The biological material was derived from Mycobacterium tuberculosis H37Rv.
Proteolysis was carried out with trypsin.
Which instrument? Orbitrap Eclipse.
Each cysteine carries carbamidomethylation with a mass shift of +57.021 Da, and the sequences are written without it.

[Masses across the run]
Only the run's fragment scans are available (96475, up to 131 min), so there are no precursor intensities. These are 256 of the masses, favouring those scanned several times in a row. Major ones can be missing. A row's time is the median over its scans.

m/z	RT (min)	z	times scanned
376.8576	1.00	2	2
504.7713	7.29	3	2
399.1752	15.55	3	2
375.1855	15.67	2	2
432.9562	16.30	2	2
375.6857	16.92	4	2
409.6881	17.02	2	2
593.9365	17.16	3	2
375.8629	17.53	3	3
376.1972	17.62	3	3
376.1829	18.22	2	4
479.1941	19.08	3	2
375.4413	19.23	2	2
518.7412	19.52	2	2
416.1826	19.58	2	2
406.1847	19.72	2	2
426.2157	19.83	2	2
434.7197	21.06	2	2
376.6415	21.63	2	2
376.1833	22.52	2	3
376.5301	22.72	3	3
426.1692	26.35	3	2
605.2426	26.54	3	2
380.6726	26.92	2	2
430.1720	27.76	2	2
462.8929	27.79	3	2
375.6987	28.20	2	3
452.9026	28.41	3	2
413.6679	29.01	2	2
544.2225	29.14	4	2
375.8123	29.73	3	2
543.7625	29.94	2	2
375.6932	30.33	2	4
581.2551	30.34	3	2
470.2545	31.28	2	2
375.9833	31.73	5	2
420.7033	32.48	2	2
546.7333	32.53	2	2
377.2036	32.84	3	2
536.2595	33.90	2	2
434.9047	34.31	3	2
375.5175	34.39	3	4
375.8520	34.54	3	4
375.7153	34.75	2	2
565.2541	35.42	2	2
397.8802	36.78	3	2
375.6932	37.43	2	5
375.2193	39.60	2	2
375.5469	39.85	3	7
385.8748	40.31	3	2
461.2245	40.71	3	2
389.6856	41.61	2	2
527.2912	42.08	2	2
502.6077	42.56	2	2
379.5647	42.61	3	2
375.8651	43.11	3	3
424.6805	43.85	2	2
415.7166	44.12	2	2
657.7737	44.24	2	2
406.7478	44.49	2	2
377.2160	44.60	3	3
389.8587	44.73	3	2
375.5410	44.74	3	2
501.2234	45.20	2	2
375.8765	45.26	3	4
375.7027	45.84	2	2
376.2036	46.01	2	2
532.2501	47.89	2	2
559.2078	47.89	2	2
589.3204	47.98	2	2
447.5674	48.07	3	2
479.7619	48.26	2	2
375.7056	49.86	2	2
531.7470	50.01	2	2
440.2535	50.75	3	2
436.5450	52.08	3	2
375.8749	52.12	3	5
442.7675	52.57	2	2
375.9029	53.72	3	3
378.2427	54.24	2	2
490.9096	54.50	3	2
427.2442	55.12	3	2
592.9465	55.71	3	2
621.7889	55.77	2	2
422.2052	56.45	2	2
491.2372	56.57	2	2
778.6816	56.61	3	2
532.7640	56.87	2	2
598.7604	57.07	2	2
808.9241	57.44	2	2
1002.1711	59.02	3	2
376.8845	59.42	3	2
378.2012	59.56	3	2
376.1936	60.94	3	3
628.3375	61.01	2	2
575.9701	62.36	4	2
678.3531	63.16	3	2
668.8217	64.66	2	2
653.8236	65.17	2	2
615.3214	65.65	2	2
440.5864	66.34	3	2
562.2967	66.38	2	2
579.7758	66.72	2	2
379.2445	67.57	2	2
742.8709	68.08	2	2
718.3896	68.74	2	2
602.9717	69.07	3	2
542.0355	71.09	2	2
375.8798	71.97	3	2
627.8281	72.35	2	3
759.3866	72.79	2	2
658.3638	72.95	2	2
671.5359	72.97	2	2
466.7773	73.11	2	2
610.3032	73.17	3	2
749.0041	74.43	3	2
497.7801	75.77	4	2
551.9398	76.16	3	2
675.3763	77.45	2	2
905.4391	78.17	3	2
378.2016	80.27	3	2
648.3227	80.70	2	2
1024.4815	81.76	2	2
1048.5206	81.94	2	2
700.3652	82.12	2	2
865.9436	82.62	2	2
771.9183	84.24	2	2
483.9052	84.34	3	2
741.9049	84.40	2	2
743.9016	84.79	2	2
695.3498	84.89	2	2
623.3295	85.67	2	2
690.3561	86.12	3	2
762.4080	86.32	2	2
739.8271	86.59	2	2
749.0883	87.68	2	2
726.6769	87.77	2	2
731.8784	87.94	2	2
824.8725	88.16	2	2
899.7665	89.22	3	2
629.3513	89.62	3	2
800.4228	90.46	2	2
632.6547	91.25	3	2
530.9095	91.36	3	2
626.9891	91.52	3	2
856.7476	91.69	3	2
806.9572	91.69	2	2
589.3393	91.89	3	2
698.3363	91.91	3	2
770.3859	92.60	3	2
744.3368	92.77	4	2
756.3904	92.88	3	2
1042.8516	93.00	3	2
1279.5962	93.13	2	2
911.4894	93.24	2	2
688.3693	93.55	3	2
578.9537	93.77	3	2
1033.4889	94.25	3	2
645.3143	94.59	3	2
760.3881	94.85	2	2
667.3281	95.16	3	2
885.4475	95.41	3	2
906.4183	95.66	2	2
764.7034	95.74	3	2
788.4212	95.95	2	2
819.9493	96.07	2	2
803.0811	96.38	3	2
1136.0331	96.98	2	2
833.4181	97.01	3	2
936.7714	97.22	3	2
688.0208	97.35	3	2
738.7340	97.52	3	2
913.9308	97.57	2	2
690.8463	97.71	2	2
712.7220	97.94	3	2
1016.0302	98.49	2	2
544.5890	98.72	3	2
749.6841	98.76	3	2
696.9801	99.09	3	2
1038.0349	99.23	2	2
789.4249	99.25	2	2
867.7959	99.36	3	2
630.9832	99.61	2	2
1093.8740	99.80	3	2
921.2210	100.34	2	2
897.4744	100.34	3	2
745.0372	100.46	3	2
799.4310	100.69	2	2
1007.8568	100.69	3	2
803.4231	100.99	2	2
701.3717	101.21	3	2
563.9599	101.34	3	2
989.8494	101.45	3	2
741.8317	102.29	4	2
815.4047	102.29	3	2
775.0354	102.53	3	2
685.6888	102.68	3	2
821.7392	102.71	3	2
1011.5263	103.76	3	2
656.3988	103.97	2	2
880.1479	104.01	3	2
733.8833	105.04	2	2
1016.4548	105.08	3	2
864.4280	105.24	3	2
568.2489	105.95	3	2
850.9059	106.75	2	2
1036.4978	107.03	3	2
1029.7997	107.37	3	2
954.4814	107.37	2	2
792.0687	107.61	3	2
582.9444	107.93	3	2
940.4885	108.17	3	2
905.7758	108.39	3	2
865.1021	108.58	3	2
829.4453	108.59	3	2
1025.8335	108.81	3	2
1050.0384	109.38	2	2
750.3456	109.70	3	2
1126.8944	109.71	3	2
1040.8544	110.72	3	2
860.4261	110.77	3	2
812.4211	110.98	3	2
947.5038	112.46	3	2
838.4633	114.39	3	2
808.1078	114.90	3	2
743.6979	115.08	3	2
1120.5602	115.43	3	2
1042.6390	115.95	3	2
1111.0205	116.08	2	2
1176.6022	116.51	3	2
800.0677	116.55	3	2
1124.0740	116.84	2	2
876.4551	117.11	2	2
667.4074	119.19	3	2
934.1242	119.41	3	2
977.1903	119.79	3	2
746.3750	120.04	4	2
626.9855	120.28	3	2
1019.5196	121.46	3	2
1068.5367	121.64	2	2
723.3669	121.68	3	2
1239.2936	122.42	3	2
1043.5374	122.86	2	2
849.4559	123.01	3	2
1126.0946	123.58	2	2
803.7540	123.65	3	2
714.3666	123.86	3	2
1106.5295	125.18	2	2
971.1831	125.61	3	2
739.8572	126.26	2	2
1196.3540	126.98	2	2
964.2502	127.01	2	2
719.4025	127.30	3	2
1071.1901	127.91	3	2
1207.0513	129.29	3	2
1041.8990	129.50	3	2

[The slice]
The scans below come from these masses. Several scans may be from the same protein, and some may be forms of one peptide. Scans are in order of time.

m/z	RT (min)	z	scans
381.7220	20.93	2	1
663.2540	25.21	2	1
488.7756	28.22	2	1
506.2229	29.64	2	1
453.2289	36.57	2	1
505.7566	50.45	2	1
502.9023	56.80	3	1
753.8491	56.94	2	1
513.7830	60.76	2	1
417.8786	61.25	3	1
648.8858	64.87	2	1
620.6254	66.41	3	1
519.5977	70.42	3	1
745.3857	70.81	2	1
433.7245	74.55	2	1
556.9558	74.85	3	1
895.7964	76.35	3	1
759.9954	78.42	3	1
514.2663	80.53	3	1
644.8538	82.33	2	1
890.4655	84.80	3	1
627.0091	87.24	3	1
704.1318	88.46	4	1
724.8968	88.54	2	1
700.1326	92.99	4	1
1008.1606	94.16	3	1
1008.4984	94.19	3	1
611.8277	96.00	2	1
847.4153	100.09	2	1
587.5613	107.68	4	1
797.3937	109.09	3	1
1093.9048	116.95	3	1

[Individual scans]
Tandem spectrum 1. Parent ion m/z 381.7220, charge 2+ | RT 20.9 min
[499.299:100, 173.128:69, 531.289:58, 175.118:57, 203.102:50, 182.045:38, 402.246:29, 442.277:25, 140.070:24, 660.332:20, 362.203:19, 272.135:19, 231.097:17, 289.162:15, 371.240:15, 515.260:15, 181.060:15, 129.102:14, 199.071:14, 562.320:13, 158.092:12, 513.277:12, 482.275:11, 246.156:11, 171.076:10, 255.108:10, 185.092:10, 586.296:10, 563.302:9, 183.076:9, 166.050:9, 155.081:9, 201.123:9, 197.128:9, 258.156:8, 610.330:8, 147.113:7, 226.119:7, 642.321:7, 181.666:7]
Ranked matches:
1) TVTVTNK - 75%
2) another sequence or form - 25%
Source protein: Serine/threonine-protein kinase PknH (pknH, P9WI70), if the peptide is right
Fragment ions: 173.128 a2, 362.203 y3, 129.102 y1-H2O, 562.320 y5, 201.123 b2, 147.113 y1

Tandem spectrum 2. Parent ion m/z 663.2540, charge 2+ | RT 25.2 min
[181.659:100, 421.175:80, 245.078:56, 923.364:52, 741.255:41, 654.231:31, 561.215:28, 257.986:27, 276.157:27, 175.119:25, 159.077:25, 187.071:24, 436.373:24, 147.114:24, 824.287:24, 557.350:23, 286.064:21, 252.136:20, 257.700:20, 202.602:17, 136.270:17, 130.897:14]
Ranked matches: unidentified

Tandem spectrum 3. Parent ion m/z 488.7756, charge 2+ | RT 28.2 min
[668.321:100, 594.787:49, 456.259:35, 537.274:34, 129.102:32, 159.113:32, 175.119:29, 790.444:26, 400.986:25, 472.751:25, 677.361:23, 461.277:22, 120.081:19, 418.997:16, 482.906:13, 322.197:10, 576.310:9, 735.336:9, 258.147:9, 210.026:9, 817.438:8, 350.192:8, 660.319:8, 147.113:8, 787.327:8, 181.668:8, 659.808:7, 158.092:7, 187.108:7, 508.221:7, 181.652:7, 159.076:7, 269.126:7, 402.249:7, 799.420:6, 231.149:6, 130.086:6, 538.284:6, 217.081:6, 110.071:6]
Ranked matches:
1) SVLTDTGRK - 99%
Source protein: Probable aminotransferase Rv3329 (Rv3329, O53379)
Fragment ions: 129.102 y1-H2O, 159.113 a2, 790.444 y7, 677.361 y6, 576.310 y5, 147.113 y1, 187.108 b2, 231.149 y4++, 130.086 y1-NH3

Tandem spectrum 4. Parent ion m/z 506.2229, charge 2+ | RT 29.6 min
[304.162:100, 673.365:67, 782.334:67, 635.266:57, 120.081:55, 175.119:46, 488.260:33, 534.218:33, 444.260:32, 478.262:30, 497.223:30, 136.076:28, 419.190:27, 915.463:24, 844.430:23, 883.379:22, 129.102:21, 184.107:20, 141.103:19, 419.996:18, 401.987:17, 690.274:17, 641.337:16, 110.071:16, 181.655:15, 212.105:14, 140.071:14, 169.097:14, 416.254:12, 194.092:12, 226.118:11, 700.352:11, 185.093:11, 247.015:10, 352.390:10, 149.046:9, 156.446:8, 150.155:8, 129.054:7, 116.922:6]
Ranked matches:
1) QTFTDDER - 99%
Source protein: Probable aminotransferase Rv3329 (Rv3329, O53379)
Fragment ions: 304.162 y2, 782.334 y6, 635.266 y5, 120.081 imm(F), 175.119 y1, 534.218 y4, 497.223 prec-H2O++, 419.190 y3, 883.379 y7, 690.274 b6-H2O, 212.105 b2-H2O

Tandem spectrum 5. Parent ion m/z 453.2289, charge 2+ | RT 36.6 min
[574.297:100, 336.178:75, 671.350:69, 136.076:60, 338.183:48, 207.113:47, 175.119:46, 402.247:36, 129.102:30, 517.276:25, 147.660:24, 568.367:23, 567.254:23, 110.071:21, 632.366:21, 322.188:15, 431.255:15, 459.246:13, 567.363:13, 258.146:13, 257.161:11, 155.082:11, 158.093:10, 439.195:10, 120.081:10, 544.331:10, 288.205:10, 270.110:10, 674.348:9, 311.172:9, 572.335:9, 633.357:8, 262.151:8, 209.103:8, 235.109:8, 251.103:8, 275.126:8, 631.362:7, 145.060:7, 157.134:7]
Ranked matches:
1) YAPGDLNR - 99%
Source protein: Probable aminotransferase Rv3329 (Rv3329, O53379)
Fragment ions: 574.297 y5, 336.178 y6++, 671.350 y6, 136.076 imm(Y), 207.113 a2, 175.119 y1, 402.247 y3, 517.276 y4, 155.082 int. PG, 158.093 y1-NH3, 270.110 int. PGD, 235.109 b2
Probable co-eluting peptide: LAHHLIDQGVQK, 3+, precursor 453.59. Ions: 322.188 b3, 459.246 b4, 572.335 b5, 674.348 y6

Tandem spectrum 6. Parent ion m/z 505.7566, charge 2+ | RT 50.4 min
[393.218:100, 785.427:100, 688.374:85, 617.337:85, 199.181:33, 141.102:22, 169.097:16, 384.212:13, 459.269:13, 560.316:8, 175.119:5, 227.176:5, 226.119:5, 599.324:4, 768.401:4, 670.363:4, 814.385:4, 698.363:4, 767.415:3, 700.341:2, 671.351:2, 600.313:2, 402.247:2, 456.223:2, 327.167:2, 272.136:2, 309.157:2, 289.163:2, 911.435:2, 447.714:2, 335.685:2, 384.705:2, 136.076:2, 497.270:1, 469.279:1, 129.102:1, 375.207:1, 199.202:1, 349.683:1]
Ranked matches:
1) VPNTNFYR - 90%
Source protein: Probable aminotransferase Rv3329 (Rv3329, O53379)
Fragment ions: 175.119 y1, 814.385 y6, 700.341 y5, 456.223 y7++, 911.435 y7, 447.714 y7-NH3++, 136.076 imm(Y)
Probable co-eluting peptide: LIPAGTGINR, 2+, precursor 506.30. Ions: 227.176 b2, 289.163 y2, 402.247 y3, 459.269 y4, 560.316 y5, 617.337 y6, 688.374 y7, 785.427 y8

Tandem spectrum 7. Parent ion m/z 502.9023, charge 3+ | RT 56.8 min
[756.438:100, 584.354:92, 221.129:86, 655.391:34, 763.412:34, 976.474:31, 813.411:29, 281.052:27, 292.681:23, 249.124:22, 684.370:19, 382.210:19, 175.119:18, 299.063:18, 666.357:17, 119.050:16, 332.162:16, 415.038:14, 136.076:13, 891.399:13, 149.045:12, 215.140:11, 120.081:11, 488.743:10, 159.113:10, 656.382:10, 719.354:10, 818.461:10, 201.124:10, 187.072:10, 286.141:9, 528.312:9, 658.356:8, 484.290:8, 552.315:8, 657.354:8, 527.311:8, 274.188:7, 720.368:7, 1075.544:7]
Ranked matches:
1) GGMGEVYEAEHTVK - 90%
Source protein: Serine/threonine-protein kinase PknH (pknH, P9WI70)
Fragment ions: 976.474 y8, 813.411 y7, 684.370 y6, 666.357 y6-H2O, 136.076 imm(Y), 488.743 y8++, 484.290 y4, 1075.544 y9

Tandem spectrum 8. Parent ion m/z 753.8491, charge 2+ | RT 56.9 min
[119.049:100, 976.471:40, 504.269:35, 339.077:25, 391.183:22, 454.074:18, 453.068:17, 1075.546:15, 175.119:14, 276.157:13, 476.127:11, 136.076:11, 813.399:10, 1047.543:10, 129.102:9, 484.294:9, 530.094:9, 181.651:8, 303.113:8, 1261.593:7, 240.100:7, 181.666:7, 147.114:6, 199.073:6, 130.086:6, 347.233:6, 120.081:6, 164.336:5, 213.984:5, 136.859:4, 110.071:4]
Same neutral mass as scan 7, in a different charge state and at about the same time. Recurring here: that scan's y4, y7, y8 and y9.
Ranked matches:
1) GGMGEVYEAEHTVK - 99%
Source protein: Serine/threonine-protein kinase PknH (pknH, P9WI70)
Fragment ions: 976.471 y8, 1075.546 y9, 136.076 imm(Y), 813.399 y7, 129.102 y1-H2O, 484.294 y4, 303.113 b4, 1261.593 y11, 147.114 y1, 130.086 y1-NH3, 347.233 y3, 110.071 imm(H)

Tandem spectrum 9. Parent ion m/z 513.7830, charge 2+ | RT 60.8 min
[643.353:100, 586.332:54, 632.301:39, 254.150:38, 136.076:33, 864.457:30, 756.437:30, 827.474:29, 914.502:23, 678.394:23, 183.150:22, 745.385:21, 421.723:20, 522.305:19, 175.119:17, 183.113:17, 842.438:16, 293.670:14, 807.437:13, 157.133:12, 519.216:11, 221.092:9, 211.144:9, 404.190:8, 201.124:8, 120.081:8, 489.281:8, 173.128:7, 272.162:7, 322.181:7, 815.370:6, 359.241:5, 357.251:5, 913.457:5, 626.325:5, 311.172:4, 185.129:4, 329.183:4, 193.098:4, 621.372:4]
Ranked matches:
1) LAPLLDNDR - 99%
Source protein: Trehalose synthase/amylase TreS (treS, P9WQ19)
Fragment ions: 632.301 y5, 745.385 y6, 421.723 y7++, 175.119 y1, 842.438 y7, 157.133 a2, 519.216 y4, 404.190 y3, 185.129 b2
Probable co-eluting peptide: LSALGPGGLSR, 2+, precursor 514.30. Ions: 201.124 b2, 272.162 b3, 489.281 y5, 586.332 y6, 643.353 y7, 756.437 y8, 827.474 y9, 914.502 y10

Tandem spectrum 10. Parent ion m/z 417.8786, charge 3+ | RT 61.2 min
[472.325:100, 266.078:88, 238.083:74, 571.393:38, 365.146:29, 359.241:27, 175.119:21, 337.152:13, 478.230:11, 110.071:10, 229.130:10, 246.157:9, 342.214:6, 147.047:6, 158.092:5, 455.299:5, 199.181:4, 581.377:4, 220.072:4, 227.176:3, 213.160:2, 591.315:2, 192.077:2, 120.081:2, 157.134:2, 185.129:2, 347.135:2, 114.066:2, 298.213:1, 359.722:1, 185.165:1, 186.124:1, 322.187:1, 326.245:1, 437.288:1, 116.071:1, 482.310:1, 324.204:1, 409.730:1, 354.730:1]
Ranked matches:
1) VGSM[+15.9949]FGPYHLK - 60%
2) another sequence or form - 40%
Source protein: Serine/threonine-protein kinase PknH (pknH, P9WI70), if the peptide is right
Fragment ions: 110.071 imm(H), 120.081 imm(F)

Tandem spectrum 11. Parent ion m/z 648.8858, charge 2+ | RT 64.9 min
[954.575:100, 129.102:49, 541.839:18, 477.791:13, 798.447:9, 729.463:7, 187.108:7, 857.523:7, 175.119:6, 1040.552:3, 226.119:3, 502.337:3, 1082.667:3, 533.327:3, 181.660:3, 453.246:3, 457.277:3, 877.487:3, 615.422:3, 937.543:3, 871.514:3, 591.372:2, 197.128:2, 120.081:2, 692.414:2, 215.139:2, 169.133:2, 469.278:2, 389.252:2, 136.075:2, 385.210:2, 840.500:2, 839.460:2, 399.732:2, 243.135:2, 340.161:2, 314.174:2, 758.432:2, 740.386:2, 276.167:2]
Ranked matches:
1) DVKPQNILITR - 99%
Source protein: Serine/threonine-protein kinase PknH (pknH, P9WI70)
Fragment ions: 954.575 y8, 541.839 y9++, 477.791 y8++, 729.463 y6, 187.108 a2, 857.523 y7, 175.119 y1, 226.119 int. PQ, 502.337 y4, 1082.667 y9, 533.327 y9-NH3++, 453.246 int. PQNI, 615.422 y5, 937.543 y8-NH3, 591.372 y10++, 197.128 int. IT-H2O, 215.139 int. IT, 469.278 y8-NH3++, 389.252 y3, 840.500 y7-NH3, 340.161 int. PQN, 276.167 y2

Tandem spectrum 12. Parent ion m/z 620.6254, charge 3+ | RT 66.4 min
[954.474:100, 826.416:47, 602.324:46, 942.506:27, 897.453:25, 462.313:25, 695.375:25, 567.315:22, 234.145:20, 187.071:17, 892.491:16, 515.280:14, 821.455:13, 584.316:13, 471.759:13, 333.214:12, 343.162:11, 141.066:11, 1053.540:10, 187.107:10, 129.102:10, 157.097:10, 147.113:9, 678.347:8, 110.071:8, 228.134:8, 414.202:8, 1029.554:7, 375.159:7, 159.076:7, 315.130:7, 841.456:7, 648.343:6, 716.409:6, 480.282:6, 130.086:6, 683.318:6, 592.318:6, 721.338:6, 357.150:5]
Ranked matches:
1) EGTNCENLPETHAFLK - 90%
Source protein: Trehalose synthase/amylase TreS (treS, P9WQ19)
Fragment ions: 942.506 y8, 187.071 b2, 471.759 y8++, 129.102 y1-H2O, 147.113 y1, 110.071 imm(H), 159.076 a2, 716.409 y6, 130.086 y1-NH3, 721.338 y12-NH3++
Probable co-eluting peptide: ADVGAMQSFVSK, 2+, precursor 620.31. Ions: 234.145 y2, 333.214 y3, 343.162 b4, 414.202 b5, 480.282 y4, 567.315 y5, 695.375 y6, 826.416 y7, 897.453 y8, 954.474 y9, 1053.540 y10

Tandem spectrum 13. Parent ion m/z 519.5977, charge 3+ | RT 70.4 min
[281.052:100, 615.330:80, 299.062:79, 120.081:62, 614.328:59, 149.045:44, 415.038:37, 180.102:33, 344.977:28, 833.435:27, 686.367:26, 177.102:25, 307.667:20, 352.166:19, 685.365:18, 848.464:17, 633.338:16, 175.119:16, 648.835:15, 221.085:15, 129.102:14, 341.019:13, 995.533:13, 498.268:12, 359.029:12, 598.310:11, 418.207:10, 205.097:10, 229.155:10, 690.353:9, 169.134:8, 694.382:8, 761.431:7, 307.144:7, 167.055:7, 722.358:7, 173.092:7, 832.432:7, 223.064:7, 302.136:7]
Ranked matches:
1) LM[+15.9949]TAEFSKDPVFR - 99%
Source protein: Serine/threonine-protein kinase PknH (pknH, P9WI70)
Fragment ions: 615.330 y5-H2O, 120.081 imm(F), 848.464 y7, 633.338 y5, 175.119 y1, 648.835 y11++, 995.533 y8, 498.268 y8++, 598.310 y10++, 690.353 y12-CH4SO++, 761.431 y6, 722.358 y12++, 302.136 int. TAE
Probable co-eluting peptide: GFFAPVGGER, 2+, precursor 518.77. Ions: 205.097 b2, 352.166 b3, 418.207 y4, 614.328 y6, 685.365 y7, 832.432 y8

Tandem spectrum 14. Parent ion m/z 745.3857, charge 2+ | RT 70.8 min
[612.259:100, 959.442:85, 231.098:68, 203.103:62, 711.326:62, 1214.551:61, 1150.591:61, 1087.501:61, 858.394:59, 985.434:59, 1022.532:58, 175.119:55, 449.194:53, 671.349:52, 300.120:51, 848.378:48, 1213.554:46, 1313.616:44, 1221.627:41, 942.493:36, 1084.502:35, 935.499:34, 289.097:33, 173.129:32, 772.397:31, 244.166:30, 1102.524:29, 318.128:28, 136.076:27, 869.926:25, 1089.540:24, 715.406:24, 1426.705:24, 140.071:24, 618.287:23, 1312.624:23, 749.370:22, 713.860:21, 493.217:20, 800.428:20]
Ranked matches:
1) LASEFGLTPAAEQR - 90%
Source protein: Probable PhiRv1 phage protein (Rv1578c, O06612)
Fragment ions: 175.119 y1, 671.349 y6, 942.493 y9, 772.397 y7, 244.166 a3
Probable co-eluting peptide: TESLGM[+15.9949]TALVEVHTEQEADR, 3+, precursor 744.69. Ions: 231.098 b2, 318.128 b3, 618.287 y5, 848.378 y7, 985.434 y8, 1084.502 y9

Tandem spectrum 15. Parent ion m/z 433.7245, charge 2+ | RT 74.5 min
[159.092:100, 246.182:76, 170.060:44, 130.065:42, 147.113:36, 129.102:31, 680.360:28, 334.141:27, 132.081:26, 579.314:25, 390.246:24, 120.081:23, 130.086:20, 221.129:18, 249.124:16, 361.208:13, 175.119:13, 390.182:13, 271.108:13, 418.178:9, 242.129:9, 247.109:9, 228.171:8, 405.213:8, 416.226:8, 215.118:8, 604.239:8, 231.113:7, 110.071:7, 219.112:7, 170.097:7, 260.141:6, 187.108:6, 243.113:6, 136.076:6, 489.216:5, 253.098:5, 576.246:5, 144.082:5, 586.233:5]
Ranked matches:
1) WTFADVK - 99%
Source protein: Serine/threonine-protein kinase PknH (pknH, P9WI70)
Fragment ions: 159.092 imm(W), 246.182 y2, 147.113 y1, 129.102 y1-H2O, 680.360 y6, 334.141 int. FAD, 579.314 y5, 120.081 imm(F), 130.086 y1-NH3, 221.129 int. TF-CO, 249.124 int. TF, 361.208 y3, 228.171 y2-H2O, 231.113 int. TF-H2O, 219.112 int. FA, 260.141 a2

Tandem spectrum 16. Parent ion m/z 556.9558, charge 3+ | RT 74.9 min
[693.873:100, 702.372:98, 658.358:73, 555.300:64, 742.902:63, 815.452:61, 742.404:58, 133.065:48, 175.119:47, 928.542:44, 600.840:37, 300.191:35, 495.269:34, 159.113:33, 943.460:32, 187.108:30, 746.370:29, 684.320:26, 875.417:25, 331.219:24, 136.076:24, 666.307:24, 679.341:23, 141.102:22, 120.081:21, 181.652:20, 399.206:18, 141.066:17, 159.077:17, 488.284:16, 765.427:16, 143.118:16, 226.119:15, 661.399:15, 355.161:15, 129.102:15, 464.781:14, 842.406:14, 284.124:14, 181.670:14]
Ranked matches: unassigned
A peptide near this m/z would explain some peaks: SVLLFGVSHR, 2+, precursor 557.83. Ions: 175.119 y1, 187.108 b2, 300.191 b3, 555.300 y5, 702.372 y6, 815.452 y7, 928.542 y8

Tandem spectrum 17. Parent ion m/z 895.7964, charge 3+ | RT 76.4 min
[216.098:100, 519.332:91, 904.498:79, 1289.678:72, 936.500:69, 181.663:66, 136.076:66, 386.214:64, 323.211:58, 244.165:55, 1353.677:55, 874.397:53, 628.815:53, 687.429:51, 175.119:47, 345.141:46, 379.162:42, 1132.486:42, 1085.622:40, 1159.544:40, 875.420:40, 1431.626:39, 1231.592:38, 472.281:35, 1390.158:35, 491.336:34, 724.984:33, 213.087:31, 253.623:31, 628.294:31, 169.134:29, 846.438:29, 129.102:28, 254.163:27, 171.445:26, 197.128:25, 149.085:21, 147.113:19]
Ranked matches:
1) SQESTLPAPPKPVPPPTM[+15.9949]PATAMAPR - 50%
2) SQESTLPAPPKPVPPPTMPATAM[+15.9949]APR - 40%
Localization is not certain.
Source protein: Serine/threonine-protein kinase PknH (pknH, P9WI70)
Fragment ions, taking the likeliest candidate: 216.098 b2, 519.332 int. PPKPV, 1289.678 y13-CH4SO, 936.500 b18++, 323.211 int. PPK, 1353.677 y13, 628.815 y12++, 175.119 y1, 345.141 b3, 1159.544 y11, 628.294 b6-H2O, 254.163 y2-H2O

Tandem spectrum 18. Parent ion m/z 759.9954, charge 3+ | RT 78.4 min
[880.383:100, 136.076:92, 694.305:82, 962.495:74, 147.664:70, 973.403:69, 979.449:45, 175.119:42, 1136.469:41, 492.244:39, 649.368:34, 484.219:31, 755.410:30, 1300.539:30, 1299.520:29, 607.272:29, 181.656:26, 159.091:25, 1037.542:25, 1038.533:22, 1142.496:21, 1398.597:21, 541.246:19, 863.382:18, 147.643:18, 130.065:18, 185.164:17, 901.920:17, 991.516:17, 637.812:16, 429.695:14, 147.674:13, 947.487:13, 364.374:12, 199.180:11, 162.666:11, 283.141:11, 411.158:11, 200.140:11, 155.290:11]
Ranked matches:
1) RDPDGPYGDYYVWSDTSER - 99%
Source protein: Trehalose synthase/amylase TreS (treS, P9WQ19)
Fragment ions: 880.383 y7, 136.076 imm(Y), 694.305 y6, 973.403 b9, 979.449 y8, 175.119 y1, 1136.469 b10, 492.244 y4, 484.219 b4, 1299.520 b11, 607.272 y5, 159.091 imm(W), 1142.496 y9, 1398.597 b12, 541.246 b5, 429.695 b8++

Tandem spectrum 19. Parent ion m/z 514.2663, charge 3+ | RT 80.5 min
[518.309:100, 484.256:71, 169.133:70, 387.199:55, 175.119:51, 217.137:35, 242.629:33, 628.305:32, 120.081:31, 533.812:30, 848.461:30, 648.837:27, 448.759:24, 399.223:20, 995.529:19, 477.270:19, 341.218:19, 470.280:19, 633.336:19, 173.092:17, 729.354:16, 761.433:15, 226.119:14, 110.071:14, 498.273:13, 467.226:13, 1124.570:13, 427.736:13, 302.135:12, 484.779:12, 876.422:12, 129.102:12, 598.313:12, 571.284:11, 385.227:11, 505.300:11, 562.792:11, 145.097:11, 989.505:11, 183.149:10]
Against scan 13, this peptide measures about 15.99 Da lighter. The peaks in common include scan 13's y1, y5, y6, y7, y8, y8++, y10++ and y11++.
Ranked matches:
1) LMTAEFSKDPVFR - 99%
Source protein: Serine/threonine-protein kinase PknH (pknH, P9WI70)
Fragment ions: 518.309 y4, 175.119 y1, 217.137 a2, 120.081 imm(F), 848.461 y7, 648.837 y11++, 995.529 y8, 633.336 y5, 761.433 y6, 498.273 y8++, 1124.570 y9, 302.135 int. TAE, 598.313 y10++, 562.792 y9++
Probable co-eluting peptide: IGPALIHQHVLFTGSPPDR, 4+, precursor 514.53. Ions: 387.199 y3, 571.284 y5, 628.305 y6, 729.354 y7, 876.422 y8, 989.505 y9

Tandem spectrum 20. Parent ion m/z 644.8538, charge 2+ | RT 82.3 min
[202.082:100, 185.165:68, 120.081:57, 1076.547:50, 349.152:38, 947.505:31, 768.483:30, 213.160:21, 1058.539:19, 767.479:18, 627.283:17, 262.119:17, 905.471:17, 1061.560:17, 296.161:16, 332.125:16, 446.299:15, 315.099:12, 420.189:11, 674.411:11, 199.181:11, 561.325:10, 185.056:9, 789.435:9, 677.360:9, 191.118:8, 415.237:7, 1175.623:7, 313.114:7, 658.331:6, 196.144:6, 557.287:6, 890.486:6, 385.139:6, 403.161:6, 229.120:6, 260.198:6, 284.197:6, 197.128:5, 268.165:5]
Ranked matches:
1) LVEGTDLDSVLK - 99%
Source protein: Serine/threonine-protein kinase PknH (pknH, P9WI70)
Fragment ions: 185.165 a2, 1076.547 y10, 947.505 y9, 213.160 b2, 1058.539 y10-H2O, 446.299 y4, 674.411 y6, 561.325 y5, 789.435 y7, 1175.623 y11, 890.486 y8, 260.198 y2
Probable co-eluting peptide: ILGVDLTASAATR, 2+, precursor 644.37. Ions: 284.197 b3, 677.360 y7, 905.471 y9, 1061.560 y11

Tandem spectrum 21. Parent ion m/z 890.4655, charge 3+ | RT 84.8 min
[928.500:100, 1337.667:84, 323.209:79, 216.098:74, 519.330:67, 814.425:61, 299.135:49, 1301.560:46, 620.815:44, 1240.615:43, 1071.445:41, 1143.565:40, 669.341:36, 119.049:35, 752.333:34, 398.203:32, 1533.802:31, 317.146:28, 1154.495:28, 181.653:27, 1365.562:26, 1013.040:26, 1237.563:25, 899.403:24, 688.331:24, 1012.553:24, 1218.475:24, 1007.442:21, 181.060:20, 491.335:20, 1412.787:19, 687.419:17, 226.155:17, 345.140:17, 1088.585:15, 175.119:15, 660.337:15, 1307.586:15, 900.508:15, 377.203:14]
Ranked matches:
1) SQESTLPAPPKPVPPPTMPATAMAPR - 90%
Source protein: Serine/threonine-protein kinase PknH (pknH, P9WI70)
Fragment ions: 928.500 b18++, 1337.667 y13, 323.209 int. PPK, 216.098 b2, 519.330 int. PPKPV, 814.425 y8, 620.815 y12++, 1240.615 y12, 1143.565 y11, 669.341 y13++, 1533.802 y15, 317.146 a3, 1012.553 y20++, 226.155 int. PK, 345.140 b3, 175.119 y1, 660.337 y13-H2O++
Probable co-eluting peptide: SQTVFM[+15.9949]GDFPM[+15.9949]MTEK, 2+, precursor 890.88. Ions: 377.203 y3, 752.333 y6, 899.403 y7, 1071.445 y9, 1365.562 y11

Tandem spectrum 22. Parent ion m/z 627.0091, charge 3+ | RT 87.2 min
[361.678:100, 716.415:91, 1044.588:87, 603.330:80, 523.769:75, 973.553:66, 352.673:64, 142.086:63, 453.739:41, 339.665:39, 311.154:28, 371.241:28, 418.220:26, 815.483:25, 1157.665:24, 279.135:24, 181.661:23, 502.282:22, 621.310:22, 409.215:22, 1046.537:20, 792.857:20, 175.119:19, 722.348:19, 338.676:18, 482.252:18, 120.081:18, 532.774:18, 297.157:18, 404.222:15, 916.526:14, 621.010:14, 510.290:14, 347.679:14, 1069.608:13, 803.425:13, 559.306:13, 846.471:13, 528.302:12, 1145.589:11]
Ranked matches: unassigned

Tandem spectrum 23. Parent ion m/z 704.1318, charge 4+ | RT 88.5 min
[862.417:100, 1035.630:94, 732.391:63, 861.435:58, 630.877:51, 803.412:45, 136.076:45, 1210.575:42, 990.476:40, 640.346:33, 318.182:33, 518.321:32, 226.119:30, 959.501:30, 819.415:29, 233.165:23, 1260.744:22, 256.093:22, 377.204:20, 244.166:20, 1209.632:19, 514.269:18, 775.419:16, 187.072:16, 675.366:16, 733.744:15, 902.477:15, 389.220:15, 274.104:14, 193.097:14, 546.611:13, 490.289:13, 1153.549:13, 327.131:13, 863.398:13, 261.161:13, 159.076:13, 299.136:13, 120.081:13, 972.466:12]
Ranked matches:
1) ADSAGTLVSSHLM[+15.9949]GPIPQPSAIRPGIPK - 60%
2) another sequence or form - 40%
Source protein: Serine/threonine-protein kinase PknH (pknH, P9WI70), if the peptide is right
Fragment ions: 1035.630 y10, 630.877 y12++, 518.321 y10++, 1260.744 y12, 256.093 b3-H2O, 244.166 y2, 187.072 b2, 274.104 b3, 327.131 b4-H2O, 159.076 a2
Probable co-eluting peptide: LFGAPPGYVGYEEGGQLTEK, 3+, precursor 704.68. Ions: 261.161 b2, 318.182 b3, 377.204 y3, 389.220 b4, 490.289 y4, 640.346 b7, 675.366 y6, 732.391 y7, 803.412 b8, 861.435 y8, 902.477 b9, 959.501 b10, 990.476 y9

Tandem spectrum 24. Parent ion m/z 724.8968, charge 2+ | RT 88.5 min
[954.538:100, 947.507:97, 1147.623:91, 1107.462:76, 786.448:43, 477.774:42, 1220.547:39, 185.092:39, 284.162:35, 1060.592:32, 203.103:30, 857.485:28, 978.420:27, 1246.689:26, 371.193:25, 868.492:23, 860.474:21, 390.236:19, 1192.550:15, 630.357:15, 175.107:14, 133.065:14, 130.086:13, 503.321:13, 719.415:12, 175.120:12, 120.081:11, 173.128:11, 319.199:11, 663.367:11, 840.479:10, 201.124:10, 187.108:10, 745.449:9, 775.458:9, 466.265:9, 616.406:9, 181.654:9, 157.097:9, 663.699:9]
Ranked matches:
1) TTVSISDELLATAK - 99%
Source protein: Antitoxin VapB25 (vapB25, P0CW33)
Fragment ions: 947.507 y9, 1147.623 y11, 185.092 b2-H2O, 284.162 b3-H2O, 1060.592 y10, 203.103 b2, 1246.689 y12, 371.193 b4-H2O, 860.474 y8, 390.236 y4, 175.107 a2, 130.086 y1-NH3, 503.321 y5, 319.199 y3, 201.124 y2-NH3, 187.108 int. VS, 745.449 y7, 616.406 y6
Probable co-eluting peptide: VFSREDEDELPAGVNELVR, 3+, precursor 725.36. Ions: 175.120 y1, 630.357 y5, 786.448 y7, 857.485 y8, 954.538 y9, 978.420 b8, 1107.462 b9, 1220.547 b10

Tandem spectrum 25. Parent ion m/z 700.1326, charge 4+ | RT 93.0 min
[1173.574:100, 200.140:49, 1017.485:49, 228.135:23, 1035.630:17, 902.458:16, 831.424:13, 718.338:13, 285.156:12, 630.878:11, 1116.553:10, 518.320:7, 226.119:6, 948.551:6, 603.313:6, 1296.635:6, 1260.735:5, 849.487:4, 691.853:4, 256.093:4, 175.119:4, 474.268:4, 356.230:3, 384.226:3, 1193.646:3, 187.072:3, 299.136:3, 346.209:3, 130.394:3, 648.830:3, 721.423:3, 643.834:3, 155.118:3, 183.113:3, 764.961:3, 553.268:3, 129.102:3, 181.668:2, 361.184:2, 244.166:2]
Ranked matches:
1) ADSAGTLVSSHLMGPIPQPSAIRPGIPK - 60%
2) another sequence or form - 40%
Source protein: Serine/threonine-protein kinase PknH (pknH, P9WI70), if the peptide is right
Fragment ions: 1035.630 y10, 630.878 y12++, 518.320 y10++, 1260.735 y12, 256.093 b3-H2O, 187.072 b2, 129.102 y1-H2O, 244.166 y2
Probable co-eluting peptide: NIGVDALDELADR, 2+, precursor 700.86. Ions: 175.119 y1, 228.135 b2, 285.156 b3, 361.184 y3, 384.226 b4, 474.268 y4, 603.313 y5, 718.338 y6, 831.424 y7, 902.458 y8, 1017.485 y9, 1116.553 y10, 1173.574 y11

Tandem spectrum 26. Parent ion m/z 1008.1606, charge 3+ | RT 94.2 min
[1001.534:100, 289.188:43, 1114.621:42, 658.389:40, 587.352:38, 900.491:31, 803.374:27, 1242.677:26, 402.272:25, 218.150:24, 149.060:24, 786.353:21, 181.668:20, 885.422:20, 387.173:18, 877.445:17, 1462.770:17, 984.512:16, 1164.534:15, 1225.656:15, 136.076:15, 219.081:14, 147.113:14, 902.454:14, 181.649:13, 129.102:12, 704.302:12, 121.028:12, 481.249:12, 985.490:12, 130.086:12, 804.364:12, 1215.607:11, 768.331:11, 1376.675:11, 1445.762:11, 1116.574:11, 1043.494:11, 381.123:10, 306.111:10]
Ranked matches:
1) AM[+15.9949]SVANNVVVDVNACGYQITNQAGQIAAK - 99%
Source protein: Serine/threonine-protein kinase PknH (pknH, P9WI70)
Fragment ions: 1001.534 y10, 289.188 y3, 1114.621 y11, 658.389 y7, 587.352 y6, 900.491 y9, 803.374 b8, 1242.677 y12, 402.272 y4, 218.150 y2, 786.353 b8-NH3, 885.422 b9-NH3, 387.173 b4-H2O, 1462.770 y14, 984.512 y10-NH3, 1225.656 y12-NH3, 136.076 imm(Y), 219.081 b2, 147.113 y1, 129.102 y1-H2O, 704.302 b7, 130.086 y1-NH3, 1215.607 b12, 381.123 int. CGY, 306.111 b3

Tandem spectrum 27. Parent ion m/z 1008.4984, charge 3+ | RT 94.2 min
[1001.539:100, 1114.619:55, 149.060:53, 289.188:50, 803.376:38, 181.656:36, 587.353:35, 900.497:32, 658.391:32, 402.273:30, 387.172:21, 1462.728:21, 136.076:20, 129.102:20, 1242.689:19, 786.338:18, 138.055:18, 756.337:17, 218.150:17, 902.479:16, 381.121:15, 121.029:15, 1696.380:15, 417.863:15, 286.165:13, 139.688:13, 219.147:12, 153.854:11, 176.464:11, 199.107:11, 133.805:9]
Ranked matches:
1) AM[+15.9949]SVANNVVVDVNACGYQITNQAGQIAAK with an M+1 precursor - 90%
Source protein: Serine/threonine-protein kinase PknH (pknH, P9WI70)
Fragment ions: 1001.539 y10, 1114.619 y11, 289.188 y3, 803.376 b8, 587.353 y6, 900.497 y9, 658.391 y7, 402.273 y4, 387.172 b4-H2O, 136.076 imm(Y), 129.102 y1-H2O, 1242.689 y12, 218.150 y2, 381.121 int. CGY

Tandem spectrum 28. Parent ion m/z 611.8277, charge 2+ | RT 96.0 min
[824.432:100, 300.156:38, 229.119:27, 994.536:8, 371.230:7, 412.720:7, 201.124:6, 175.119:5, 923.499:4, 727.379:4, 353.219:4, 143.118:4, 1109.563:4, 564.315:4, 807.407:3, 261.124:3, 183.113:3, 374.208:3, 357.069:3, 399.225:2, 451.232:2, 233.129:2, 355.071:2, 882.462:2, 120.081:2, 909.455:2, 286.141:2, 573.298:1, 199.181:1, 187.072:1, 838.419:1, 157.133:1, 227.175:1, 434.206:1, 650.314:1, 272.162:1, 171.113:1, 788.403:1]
Ranked matches:
1) LDAVPYLFER - 99%
Source protein: Trehalose synthase/amylase TreS (treS, P9WQ19)
Fragment ions: 824.432 y6, 300.156 b3, 229.119 b2, 994.536 y8, 371.230 a4, 412.720 y6++, 201.124 a2, 175.119 y1, 923.499 y7, 727.379 y5, 143.118 int. AV-CO, 1109.563 y9, 564.315 y4, 807.407 y6-NH3, 261.124 int. PY, 374.208 int. PYL, 399.225 b4, 451.232 y3, 233.129 int. PY-CO, 120.081 imm(F), 286.141 int. DAV, 187.072 int. DA, 434.206 y3-NH3, 272.162 a3, 171.113 int. AV

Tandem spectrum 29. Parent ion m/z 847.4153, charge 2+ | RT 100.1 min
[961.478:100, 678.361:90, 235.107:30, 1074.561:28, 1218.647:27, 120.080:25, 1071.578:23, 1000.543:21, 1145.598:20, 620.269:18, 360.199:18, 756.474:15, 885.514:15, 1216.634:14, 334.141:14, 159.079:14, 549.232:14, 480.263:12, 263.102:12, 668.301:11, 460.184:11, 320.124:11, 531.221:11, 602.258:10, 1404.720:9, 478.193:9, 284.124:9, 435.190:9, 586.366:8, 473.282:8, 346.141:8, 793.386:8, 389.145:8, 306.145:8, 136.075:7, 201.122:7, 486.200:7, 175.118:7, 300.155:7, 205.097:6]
Ranked matches:
1) DFGSAAALPADPTWFK - 99%
Source protein: Trehalose synthase/amylase TreS (treS, P9WQ19)
Fragment ions: 961.478 y8, 678.361 y5, 235.107 a2, 1074.561 y9, 120.080 imm(F), 1145.598 y10, 620.269 b7, 1216.634 y11, 549.232 b6, 480.263 y3, 263.102 b2, 668.301 int. PADPTW, 460.184 b5-H2O, 320.124 b3, 531.221 b6-H2O, 602.258 b7-H2O, 478.193 b5, 284.124 int. PAD, 793.386 y6, 389.145 b4-H2O, 205.097 int. FG
Probable co-eluting peptide: AAFGEFADEGLLIGQR, 2+, precursor 847.43. Ions: 175.118 y1, 360.199 y3, 473.282 y4, 586.366 y5, 756.474 y7, 885.514 y8, 1000.543 y9, 1071.578 y10, 1218.647 y11

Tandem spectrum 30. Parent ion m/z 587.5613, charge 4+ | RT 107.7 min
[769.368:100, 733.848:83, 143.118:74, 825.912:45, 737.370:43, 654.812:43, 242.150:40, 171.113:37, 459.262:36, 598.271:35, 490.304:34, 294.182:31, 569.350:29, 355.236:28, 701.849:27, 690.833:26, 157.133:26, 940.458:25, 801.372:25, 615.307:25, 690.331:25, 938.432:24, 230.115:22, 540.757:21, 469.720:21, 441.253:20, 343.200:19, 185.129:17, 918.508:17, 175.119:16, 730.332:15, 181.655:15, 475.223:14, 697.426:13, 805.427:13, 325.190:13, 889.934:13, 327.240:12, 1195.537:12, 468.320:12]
Ranked matches:
1) AVAIITQIASALDAAHADGVM[+15.9949]HR - 99%
Source protein: Serine/threonine-protein kinase PknH (pknH, P9WI70)
Fragment ions: 769.368 y15++, 733.848 y14++, 143.118 a2, 825.912 y16++, 737.370 y7-CH4SO, 654.812 y12++, 242.150 b3, 171.113 b2, 598.271 y11++, 355.236 b4, 701.849 y14-CH4SO++, 690.833 y13++ isotope, 157.133 int. AI-CO, 940.458 y18++, 801.372 y7, 615.307 y5, 690.331 y13++, 938.432 y8, 230.115 y3++, 540.757 y10++, 469.720 y8++, 343.200 int. ITQ, 185.129 int. AI, 175.119 y1, 730.332 y6, 697.426 b7, 325.190 int. ITQ-H2O, 889.934 y17++, 327.240 a4, 1195.537 y11, 468.320 b5

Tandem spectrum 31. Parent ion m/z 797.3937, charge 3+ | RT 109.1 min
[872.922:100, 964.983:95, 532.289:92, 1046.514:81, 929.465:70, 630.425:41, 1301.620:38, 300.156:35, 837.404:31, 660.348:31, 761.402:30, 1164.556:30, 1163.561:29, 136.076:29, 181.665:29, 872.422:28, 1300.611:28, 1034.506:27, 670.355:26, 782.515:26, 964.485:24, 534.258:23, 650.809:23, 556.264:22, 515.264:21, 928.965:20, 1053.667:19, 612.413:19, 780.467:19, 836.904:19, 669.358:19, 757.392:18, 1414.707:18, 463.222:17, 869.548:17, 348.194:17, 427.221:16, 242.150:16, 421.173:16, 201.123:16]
Ranked matches:
1) ADIYALACVLHECLTGAPPYR - 99%
Source protein: Serine/threonine-protein kinase PknH (pknH, P9WI70)
Fragment ions: 532.289 y4, 1301.620 y11 isotope, 300.156 b3, 837.404 y14++ isotope, 660.348 y6, 761.402 y7, 1164.556 y10 isotope, 1163.561 y10, 136.076 imm(Y), 872.422 y15++, 1300.611 y11, 1034.506 y9, 964.485 y17++, 534.258 b5, 650.809 y11++, 515.264 y4-NH3, 928.965 y16++, 836.904 y14++, 463.222 b4, 348.194 int. IYA

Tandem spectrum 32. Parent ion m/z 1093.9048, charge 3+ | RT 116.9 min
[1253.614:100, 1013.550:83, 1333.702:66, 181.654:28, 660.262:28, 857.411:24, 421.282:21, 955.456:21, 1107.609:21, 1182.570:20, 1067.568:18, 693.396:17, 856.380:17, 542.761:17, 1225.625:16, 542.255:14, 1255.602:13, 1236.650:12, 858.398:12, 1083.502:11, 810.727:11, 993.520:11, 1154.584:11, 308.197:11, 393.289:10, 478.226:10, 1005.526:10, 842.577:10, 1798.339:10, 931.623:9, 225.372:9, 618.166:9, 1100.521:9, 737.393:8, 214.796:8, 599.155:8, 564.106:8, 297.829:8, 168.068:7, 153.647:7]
Ranked matches:
1) TDDRGDPVVQVAPPLISGQPEFDTIETILR with an M+1 precursor - 90%
Source protein: Probable aminotransferase Rv3329 (Rv3329, O53379)
Fragment ions: 1253.614 b12, 1013.550 y18++, 1333.702 y11, 660.262 b6, 421.282 int. PPLI, 955.456 b9, 1107.609 y9, 1182.570 b11, 856.380 b8, 542.761 b10++ isotope, 1225.625 a12, 542.255 b10++, 1236.650 y10, 1083.502 b10, 1154.584 a11, 308.197 int. PPL, 478.226 b9++

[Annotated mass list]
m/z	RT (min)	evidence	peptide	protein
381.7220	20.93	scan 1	TVTVTNK (uncertain)	pknH, if the peptide is right
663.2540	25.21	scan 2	unlabelled	-
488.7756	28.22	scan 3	SVLTDTGRK	Rv3329
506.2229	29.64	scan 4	QTFTDDER	Rv3329
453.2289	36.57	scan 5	YAPGDLNR	Rv3329
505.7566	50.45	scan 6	VPNTNFYR	Rv3329
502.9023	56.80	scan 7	GGMGEVYEAEHTVK	pknH
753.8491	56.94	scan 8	GGMGEVYEAEHTVK	pknH
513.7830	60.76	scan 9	LAPLLDNDR	treS
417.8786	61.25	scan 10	VGSM[+15.9949]FGPYHLK (uncertain)	pknH, if the peptide is right
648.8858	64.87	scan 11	DVKPQNILITR	pknH
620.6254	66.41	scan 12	EGTNCENLPETHAFLK	treS
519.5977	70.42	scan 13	LM[+15.9949]TAEFSKDPVFR	pknH
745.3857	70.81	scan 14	LASEFGLTPAAEQR	Probable PhiRv1 phage protein (O06612)
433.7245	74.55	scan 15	WTFADVK	pknH
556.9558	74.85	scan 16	unlabelled	-
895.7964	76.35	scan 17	SQESTLPAPPKPVPPPTM[+15.9949]PATAMAPR (site uncertain)	pknH
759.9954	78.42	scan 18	RDPDGPYGDYYVWSDTSER	treS
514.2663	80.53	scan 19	LMTAEFSKDPVFR	pknH
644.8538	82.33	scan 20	LVEGTDLDSVLK	pknH
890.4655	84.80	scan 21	SQESTLPAPPKPVPPPTMPATAMAPR	pknH
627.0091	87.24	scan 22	unlabelled	-
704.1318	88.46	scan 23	ADSAGTLVSSHLM[+15.9949]GPIPQPSAIRPGIPK (uncertain)	pknH, if the peptide is right
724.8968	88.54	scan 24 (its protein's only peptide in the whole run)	TTVSISDELLATAK	vapB25 (rests on one peptide)
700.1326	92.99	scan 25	ADSAGTLVSSHLMGPIPQPSAIRPGIPK (uncertain)	pknH, if the peptide is right
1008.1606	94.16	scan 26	AM[+15.9949]SVANNVVVDVNACGYQITNQAGQIAAK	pknH
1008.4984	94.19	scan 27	AM[+15.9949]SVANNVVVDVNACGYQITNQAGQIAAK with an M+1 precursor	pknH
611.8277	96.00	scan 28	LDAVPYLFER	treS
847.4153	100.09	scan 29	DFGSAAALPADPTWFK	treS
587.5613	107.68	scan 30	AVAIITQIASALDAAHADGVM[+15.9949]HR	pknH
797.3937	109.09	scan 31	ADIYALACVLHECLTGAPPYR	pknH
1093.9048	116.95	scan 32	TDDRGDPVVQVAPPLISGQPEFDTIETILR with an M+1 precursor	Rv3329

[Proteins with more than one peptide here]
- Scans 3, 4, 5, 6 and 32: 5 peptides of Probable aminotransferase Rv3329 (Rv3329, O53379). These scans cover residues 112-119, 189-196, 397-404 and 424-462 of its 466 residues.
- Scans 7, 8, 11, 13, 15, 17, 19, 20, 21, 26, 27, 30 and 31: 9 peptides of Serine/threonine-protein kinase PknH (pknH, P9WI70). These scans cover residues 25-38, 46-58, 95-106, 116-149, 196-216, 291-316, 561-567 and 590-618 of its 626 residues. Scans 1, 10, 23 and 25 may belong here too.
- Scans 9, 12, 18, 28 and 29: 5 peptides of Trehalose synthase/amylase TreS (treS, P9WQ19). These scans cover residues 30-45, 154-172, 237-262 and 385-393 of its 601 residues.